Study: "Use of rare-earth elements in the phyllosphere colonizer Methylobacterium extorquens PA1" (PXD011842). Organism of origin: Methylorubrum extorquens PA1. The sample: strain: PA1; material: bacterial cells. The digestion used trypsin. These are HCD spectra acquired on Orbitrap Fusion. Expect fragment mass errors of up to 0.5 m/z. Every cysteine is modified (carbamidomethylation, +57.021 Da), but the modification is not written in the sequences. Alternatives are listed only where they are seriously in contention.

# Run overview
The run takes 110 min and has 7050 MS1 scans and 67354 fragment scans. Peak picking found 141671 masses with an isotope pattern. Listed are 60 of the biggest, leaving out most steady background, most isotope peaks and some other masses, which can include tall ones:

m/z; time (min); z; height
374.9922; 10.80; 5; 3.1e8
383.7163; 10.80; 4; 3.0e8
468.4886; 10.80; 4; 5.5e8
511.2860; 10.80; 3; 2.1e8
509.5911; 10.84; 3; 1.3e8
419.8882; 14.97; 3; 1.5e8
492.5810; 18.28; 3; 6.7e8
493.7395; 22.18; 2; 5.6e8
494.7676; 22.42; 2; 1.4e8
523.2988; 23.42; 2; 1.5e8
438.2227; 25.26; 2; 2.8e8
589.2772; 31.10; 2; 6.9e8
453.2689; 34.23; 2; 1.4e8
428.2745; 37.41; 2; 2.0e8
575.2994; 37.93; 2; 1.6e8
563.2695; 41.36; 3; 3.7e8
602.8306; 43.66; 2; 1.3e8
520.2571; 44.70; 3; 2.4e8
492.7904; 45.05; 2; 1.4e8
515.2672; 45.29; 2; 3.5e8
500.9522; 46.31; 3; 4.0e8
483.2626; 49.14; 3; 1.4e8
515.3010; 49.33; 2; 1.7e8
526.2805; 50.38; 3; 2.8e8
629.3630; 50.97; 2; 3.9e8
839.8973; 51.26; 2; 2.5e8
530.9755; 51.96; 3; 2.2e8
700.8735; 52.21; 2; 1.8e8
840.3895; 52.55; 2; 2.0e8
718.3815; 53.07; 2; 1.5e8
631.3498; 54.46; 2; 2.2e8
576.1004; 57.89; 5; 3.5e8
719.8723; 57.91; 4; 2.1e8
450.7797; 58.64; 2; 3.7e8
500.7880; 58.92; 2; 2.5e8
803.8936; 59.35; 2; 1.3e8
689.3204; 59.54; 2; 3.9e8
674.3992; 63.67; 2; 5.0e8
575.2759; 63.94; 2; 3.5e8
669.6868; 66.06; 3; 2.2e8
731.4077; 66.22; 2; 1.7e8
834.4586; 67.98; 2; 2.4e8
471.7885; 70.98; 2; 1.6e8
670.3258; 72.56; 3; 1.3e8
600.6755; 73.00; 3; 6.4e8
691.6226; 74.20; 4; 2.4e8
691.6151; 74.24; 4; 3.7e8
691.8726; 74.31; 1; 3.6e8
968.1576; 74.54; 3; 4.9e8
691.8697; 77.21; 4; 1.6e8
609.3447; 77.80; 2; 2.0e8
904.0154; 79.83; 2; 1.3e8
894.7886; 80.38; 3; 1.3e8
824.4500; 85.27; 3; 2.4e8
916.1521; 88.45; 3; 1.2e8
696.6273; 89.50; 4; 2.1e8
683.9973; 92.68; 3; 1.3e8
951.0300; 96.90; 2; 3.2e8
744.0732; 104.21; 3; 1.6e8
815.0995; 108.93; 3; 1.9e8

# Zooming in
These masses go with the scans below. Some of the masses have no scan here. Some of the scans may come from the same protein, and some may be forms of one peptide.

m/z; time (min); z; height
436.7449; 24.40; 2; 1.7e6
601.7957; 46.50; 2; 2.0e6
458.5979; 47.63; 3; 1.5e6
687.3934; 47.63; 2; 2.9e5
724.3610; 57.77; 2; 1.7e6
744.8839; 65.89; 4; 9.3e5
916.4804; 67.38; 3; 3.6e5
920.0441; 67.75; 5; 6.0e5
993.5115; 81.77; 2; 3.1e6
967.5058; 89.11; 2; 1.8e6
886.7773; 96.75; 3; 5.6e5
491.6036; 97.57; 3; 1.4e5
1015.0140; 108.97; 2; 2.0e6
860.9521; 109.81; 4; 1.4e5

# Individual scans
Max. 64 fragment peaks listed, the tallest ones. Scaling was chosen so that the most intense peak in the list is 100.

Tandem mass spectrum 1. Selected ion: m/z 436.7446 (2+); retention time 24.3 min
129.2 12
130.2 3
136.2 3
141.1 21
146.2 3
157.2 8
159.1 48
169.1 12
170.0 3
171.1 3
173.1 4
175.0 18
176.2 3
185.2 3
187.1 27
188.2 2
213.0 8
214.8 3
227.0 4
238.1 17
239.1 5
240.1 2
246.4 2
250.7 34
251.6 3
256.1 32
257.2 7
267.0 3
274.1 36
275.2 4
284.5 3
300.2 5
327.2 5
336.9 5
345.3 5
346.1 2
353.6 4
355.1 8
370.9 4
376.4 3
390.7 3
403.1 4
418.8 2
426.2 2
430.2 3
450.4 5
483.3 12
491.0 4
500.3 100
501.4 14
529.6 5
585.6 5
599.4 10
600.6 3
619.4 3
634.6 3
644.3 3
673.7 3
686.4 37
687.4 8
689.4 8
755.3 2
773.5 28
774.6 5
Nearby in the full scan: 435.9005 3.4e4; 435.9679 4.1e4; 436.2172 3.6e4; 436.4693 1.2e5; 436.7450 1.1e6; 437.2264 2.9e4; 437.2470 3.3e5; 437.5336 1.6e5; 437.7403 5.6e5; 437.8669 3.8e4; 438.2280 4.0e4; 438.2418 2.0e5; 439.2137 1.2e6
Potential peptides:
  VSSVPEVR 0.99
Source protein: Cytidylate kinase (cmk, A0A2N9ASR6, Methylorubrum extorquens)
Explained peaks: 157.2 = y1-H2O, 159.1 = a2, 169.1 = b2-H2O, 175.0 = y1, 187.1 = b2, 250.7 = y4^2, 256.1 = b3-H2O or y2-H2O, 274.1 = b3 or y2, 355.1 = b4-H2O, 483.3 = y4-NH3, 500.3 = y4, 501.4 = y4+i, 599.4 = y5 or b6, 686.4 = y6, 687.4 = y6+i, 773.5 = y7, 774.6 = y7+i

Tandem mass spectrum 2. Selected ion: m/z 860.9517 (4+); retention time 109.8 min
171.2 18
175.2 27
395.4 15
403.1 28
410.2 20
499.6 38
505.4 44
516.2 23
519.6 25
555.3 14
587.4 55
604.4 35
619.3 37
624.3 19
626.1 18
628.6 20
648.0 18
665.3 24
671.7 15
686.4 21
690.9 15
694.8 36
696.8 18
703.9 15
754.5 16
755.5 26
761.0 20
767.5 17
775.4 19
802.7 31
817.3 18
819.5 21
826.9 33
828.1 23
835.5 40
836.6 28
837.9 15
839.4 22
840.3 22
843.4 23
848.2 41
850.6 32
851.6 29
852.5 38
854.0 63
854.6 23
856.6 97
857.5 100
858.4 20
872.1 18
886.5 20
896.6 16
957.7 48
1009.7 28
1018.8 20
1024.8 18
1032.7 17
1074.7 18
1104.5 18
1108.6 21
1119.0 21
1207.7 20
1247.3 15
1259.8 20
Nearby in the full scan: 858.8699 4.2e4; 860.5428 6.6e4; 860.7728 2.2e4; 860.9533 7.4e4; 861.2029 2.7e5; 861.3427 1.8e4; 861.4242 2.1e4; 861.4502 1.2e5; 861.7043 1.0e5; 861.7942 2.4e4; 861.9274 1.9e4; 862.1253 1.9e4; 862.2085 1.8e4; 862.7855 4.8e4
Potential peptides:
  AAAPLKAAEDAVVLDTTELDAEAAFAEAVAIVER 0.90
Source protein: Cytidylate kinase (cmk, A0A2N9ASR6, Methylorubrum extorquens)
Explained peaks: 175.2 = y1, 403.1 = y3, 505.4 = b11^2, 516.2 = y4, 587.4 = y5, 604.4 = b13^2, 686.4 = y6, 819.5 = b17^2, 856.6 = p-H2O^4, 886.5 = y8, 957.7 = y9, 1009.7 = b11, 1024.8 = b21-H2O^2, 1104.5 = y10, 1108.6 = b12, 1207.7 = b13

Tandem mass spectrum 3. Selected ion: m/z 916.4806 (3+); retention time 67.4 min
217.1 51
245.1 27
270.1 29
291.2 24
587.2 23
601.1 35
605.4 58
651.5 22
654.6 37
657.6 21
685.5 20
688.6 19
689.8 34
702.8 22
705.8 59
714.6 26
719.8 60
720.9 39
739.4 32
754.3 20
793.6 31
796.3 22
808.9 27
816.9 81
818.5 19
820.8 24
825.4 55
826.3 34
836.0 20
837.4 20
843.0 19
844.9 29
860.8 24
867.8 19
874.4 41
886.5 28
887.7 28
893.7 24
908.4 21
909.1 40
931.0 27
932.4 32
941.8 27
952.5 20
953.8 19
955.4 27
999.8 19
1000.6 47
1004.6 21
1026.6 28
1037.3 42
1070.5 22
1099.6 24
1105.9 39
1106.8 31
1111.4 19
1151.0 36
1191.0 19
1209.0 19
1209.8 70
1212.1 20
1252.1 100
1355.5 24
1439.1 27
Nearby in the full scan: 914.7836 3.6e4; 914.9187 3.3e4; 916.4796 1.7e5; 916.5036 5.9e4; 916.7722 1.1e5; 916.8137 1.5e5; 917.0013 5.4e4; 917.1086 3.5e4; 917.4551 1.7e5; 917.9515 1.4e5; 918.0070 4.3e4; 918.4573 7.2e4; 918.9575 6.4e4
Potential peptides:
  MISDDIAVHRDNAPLVIAIDGPAASGK via the M+1 peak 0.95
Source protein: Cytidylate kinase (cmk, A0A2N9ASR6, Methylorubrum extorquens)
Explained peaks: 217.1 = a2, 245.1 = b2, 291.2 = y3, 587.2 = y7, 654.6 = y14^2, 719.8 = b13^2, 825.4 = b15^2, 867.8 = b26^3, 874.4 = b16^2, 886.5 = y10, 931.0 = b17^2, 1151.0 = y23^2, 1252.1 = y25^2

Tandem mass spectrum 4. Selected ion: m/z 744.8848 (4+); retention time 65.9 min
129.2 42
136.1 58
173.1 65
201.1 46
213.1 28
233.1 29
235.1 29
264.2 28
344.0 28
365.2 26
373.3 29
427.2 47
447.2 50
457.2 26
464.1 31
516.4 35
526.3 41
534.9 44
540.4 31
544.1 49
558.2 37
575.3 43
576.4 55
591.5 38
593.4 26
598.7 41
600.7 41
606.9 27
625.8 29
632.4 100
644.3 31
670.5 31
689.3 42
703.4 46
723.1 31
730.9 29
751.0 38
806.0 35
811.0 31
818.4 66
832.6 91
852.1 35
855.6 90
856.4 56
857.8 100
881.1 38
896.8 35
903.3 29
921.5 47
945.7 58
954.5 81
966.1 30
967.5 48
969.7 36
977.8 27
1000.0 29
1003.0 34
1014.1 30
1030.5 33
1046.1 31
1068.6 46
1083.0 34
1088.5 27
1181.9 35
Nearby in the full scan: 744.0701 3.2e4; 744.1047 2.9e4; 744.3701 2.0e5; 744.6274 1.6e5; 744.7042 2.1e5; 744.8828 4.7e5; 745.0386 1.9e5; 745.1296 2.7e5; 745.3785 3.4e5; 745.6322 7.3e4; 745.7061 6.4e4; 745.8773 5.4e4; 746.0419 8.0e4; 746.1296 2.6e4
Potential peptides: unidentified

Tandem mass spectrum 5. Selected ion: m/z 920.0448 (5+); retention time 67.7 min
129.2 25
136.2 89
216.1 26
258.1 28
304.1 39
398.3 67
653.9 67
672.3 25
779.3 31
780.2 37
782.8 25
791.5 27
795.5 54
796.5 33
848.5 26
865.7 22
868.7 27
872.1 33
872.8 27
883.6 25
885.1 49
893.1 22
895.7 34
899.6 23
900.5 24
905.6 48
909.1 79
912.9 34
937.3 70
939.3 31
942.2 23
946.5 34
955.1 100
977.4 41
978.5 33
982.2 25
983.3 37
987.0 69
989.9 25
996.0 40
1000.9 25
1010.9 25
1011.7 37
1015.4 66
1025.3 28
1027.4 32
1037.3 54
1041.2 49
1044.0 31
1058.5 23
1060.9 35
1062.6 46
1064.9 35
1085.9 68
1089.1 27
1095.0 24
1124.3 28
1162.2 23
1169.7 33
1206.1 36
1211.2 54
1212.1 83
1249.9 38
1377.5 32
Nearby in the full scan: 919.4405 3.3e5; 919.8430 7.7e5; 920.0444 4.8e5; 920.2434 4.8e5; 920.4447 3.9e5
Potential peptides: not identified

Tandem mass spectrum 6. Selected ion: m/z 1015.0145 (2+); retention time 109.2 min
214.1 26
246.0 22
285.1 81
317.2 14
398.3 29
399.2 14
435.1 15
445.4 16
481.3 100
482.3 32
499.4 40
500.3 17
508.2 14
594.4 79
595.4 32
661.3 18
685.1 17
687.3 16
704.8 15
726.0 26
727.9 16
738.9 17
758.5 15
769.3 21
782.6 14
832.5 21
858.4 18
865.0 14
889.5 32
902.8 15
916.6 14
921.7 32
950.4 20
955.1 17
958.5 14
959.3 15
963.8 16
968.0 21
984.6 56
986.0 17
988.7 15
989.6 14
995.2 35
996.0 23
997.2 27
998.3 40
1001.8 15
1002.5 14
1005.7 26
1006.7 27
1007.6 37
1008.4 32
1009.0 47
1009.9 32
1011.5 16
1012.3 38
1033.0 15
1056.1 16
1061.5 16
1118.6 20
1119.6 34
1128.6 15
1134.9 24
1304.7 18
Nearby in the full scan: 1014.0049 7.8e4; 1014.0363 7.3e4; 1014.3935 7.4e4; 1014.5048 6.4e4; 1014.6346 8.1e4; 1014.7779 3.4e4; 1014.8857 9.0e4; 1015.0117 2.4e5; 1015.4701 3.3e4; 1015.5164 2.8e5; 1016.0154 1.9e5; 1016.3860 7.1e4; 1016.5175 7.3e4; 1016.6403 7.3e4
Potential peptides:
  (+43.01)-AVALTLLDAGGDLDDTGAAAR 0.90
Source protein: Cytidylate kinase (cmk, A0A2N9ASR6, Methylorubrum extorquens)
Explained peaks: 214.1 = b2, 246.0 = y2, 285.1 = b3, 317.2 = y3, 398.3 = b4, 445.4 = y5, 481.3 = b5-H2O, 482.3 = b5-H2O+i, 499.4 = b5, 500.3 = b5+i, 594.4 = b6-H2O, 595.4 = b6-H2O+i, 661.3 = y7, 889.5 = y9, 950.4 = b10-H2O, 1007.6 = b11-H2O, 1061.5 = y11, 1118.6 = y12, 1304.7 = y14

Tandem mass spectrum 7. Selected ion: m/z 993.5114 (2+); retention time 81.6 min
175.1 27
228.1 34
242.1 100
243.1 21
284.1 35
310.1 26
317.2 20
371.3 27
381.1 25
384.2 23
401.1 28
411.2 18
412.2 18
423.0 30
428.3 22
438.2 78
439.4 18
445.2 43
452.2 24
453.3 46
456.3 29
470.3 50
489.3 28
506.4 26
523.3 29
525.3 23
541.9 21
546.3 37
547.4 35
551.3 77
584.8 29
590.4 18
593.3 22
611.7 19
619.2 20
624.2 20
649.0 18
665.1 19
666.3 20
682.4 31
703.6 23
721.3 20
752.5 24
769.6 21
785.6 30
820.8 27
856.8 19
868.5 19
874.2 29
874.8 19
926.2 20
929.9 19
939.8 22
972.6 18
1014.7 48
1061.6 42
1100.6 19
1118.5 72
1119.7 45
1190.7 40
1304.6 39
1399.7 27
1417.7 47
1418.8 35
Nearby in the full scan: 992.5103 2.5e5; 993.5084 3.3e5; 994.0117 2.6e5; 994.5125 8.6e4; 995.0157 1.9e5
Against scan 6, the neutral mass is about 43.01 Da lighter. The peaks in common include that scan's y3, y5, y11, y12 and y14. Shifted by that mass: that scan's b3 to 242.1, b5 to 456.3.
Potential peptides:
  AVALTLLDAGGDLDDTGAAAR 0.99
Source protein: Cytidylate kinase (cmk, A0A2N9ASR6, Methylorubrum extorquens)
Explained peaks: 175.1 = y1, 228.1 = y2-H2O, 242.1 = b3, 317.2 = y3, 371.3 = y4-NH3, 438.2 = b5-H2O, 445.2 = y5, 456.3 = b5, 546.3 = y6, 551.3 = b6-H2O, 682.4 = b7, 868.5 = b9, 1061.6 = y11, 1118.5 = y12, 1304.6 = y14, 1417.7 = y15, 1418.8 = y15+i

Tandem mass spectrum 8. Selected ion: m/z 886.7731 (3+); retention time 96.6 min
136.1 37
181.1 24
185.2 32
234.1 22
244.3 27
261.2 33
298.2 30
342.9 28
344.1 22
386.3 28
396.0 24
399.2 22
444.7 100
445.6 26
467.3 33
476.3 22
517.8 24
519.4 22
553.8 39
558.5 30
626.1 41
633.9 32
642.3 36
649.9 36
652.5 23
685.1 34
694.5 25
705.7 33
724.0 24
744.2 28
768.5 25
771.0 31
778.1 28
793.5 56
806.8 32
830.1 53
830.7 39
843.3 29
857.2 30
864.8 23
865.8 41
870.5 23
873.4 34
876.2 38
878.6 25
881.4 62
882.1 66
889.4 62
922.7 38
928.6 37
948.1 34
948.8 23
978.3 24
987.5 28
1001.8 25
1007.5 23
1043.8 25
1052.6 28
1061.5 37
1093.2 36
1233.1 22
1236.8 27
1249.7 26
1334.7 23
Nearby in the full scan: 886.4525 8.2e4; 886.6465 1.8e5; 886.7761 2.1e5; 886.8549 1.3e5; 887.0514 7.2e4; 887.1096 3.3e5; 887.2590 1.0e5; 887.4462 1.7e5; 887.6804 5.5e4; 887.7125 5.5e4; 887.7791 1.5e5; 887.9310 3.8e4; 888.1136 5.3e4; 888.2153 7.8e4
Potential peptides: no confident match

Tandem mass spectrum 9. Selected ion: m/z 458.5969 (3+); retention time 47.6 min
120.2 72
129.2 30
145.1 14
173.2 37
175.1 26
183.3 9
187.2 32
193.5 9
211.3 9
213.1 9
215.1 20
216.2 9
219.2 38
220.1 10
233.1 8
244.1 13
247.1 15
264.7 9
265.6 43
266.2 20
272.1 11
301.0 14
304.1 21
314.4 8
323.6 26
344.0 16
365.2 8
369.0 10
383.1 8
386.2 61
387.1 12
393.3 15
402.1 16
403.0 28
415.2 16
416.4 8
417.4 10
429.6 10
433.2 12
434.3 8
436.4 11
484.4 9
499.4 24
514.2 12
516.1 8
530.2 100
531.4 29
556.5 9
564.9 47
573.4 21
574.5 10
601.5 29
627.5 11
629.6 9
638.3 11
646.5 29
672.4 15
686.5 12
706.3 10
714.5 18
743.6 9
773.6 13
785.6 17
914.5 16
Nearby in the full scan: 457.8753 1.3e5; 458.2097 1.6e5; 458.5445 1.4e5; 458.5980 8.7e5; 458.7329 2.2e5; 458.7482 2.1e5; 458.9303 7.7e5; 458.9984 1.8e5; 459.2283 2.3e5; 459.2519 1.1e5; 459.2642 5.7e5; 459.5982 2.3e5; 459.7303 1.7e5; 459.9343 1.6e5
Potential peptides:
  VKLFITAAPEER 0.99
Source protein: Cytidylate kinase (cmk, A0A2N9ASR6, Methylorubrum extorquens)
Explained peaks: 120.2 = imm. F, 175.1 = y1, 265.6 = y4^2, 304.1 = y2, 415.2 = y3-H2O, 433.2 = y3, 530.2 = y4, 531.4 = y4+i, 564.9 = y10-H2O^2, 573.4 = a5, 638.3 = y11^2, 672.4 = y6

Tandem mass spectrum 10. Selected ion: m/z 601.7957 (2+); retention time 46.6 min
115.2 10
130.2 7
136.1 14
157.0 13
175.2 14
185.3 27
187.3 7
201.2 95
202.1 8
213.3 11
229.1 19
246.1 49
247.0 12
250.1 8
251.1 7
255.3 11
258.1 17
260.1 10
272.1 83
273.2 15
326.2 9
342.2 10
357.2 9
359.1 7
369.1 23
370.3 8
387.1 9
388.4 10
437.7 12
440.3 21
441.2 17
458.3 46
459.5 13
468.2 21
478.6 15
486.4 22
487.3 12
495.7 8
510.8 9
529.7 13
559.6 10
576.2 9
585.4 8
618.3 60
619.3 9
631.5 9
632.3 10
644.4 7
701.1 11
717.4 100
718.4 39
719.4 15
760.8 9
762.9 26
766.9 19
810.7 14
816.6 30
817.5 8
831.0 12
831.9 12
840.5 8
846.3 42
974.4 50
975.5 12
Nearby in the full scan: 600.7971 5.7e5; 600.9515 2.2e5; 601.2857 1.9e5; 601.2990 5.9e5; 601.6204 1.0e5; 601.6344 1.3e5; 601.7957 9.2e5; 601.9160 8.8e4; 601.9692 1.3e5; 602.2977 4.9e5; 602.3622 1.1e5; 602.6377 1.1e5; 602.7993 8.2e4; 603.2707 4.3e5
Potential peptides:
  DIGTVVCPDAR 0.99
Source protein: Cytidylate kinase (cmk, A0A2N9ASR6, Methylorubrum extorquens)
Explained peaks: 175.2 = y1, 201.2 = a2, 229.1 = b2, 246.1 = y2, 258.1 = a3, 369.1 = b4-H2O, 370.3 = b4-H2O+i, 387.1 = b4, 440.3 = y4-H2O, 458.3 = y4, 486.4 = b5, 585.4 = b6, 618.3 = y5, 619.3 = y5+i, 717.4 = y6, 718.4 = y6+i, 816.6 = y7, 817.5 = y7+i, 974.4 = y9, 975.5 = y9+i

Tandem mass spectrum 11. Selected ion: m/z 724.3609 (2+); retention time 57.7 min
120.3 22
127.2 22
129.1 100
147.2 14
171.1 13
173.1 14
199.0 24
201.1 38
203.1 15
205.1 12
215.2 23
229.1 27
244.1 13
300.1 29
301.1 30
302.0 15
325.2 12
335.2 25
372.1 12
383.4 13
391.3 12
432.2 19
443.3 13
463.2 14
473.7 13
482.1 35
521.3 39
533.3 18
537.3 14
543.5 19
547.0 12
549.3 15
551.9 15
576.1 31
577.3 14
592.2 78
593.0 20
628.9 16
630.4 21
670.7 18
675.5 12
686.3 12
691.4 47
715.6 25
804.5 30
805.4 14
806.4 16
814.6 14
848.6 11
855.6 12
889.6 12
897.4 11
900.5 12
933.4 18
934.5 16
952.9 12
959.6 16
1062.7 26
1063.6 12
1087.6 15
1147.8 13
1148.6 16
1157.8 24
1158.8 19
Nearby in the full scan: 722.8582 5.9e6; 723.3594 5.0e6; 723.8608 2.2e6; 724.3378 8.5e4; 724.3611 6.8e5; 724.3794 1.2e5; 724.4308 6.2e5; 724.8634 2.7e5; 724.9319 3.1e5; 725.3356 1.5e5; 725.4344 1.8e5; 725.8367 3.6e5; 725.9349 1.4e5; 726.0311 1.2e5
Potential peptides: none found

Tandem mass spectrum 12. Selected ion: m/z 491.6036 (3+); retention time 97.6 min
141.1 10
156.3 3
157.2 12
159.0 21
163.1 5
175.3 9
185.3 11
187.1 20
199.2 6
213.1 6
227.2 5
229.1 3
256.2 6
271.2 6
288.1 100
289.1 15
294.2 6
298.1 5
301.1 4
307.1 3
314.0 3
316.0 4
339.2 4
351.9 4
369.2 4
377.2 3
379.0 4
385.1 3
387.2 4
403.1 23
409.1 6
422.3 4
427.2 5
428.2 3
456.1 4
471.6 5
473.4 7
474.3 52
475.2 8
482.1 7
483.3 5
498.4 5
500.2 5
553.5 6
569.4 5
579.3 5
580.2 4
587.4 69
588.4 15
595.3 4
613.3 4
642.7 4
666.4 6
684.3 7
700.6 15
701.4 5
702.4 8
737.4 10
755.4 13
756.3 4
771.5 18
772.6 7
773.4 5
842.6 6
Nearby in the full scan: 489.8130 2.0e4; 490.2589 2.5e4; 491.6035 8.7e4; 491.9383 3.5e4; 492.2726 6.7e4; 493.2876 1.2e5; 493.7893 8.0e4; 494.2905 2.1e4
Potential peptides:
  GEETTLAAILADIR 0.99
Source protein: Cytidylate kinase (cmk, A0A2N9ASR6, Methylorubrum extorquens)
Explained peaks: 157.2 = y1-H2O, 159.0 = a2, 175.3 = y1, 187.1 = b2, 271.2 = y2-NH3, 288.1 = a3 or y2, 316.0 = b3, 387.2 = b8^2, 403.1 = y3, 474.3 = y4, 475.2 = y4+i, 569.4 = y5-H2O, 587.4 = y5, 588.4 = y5+i, 613.3 = b6-H2O, 684.3 = b7-H2O, 700.6 = y6, 701.4 = y6+i, 702.4 = b7, 755.4 = b8-H2O, 756.3 = b8-H2O+i, 771.5 = y7, 772.6 = y7+i, 842.6 = y8

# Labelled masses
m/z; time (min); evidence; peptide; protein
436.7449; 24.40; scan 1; VSSVPEVR; cmk
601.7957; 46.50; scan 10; DIGTVVCPDAR; cmk
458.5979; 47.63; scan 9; VKLFITAAPEER; cmk
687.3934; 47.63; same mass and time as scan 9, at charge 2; VKLFITAAPEER; cmk
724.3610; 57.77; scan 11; unassigned; -
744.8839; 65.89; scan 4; unassigned; -
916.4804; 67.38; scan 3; MISDDIAVHRDNAPLVIAIDGPAASGK via the M+1 peak; cmk
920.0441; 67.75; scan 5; unassigned; -
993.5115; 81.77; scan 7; AVALTLLDAGGDLDDTGAAAR; cmk
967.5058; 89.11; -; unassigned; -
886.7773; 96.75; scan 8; unassigned; -
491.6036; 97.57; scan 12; GEETTLAAILADIR; cmk
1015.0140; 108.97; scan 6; (+43.01)-AVALTLLDAGGDLDDTGAAAR; cmk
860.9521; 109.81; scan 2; AAAPLKAAEDAVVLDTTELDAEAAFAEAVAIVER; cmk

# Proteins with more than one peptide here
- Scans 1, 2, 3, 6, 7, 9, 10 and 12: 7 peptides of Cytidylate kinase (cmk, A0A2N9ASR6, Methylorubrum extorquens). These scans cover residues 1-27, 51-71, 98-105, 128-150, 162-175 and 185-218 of its 222 residues.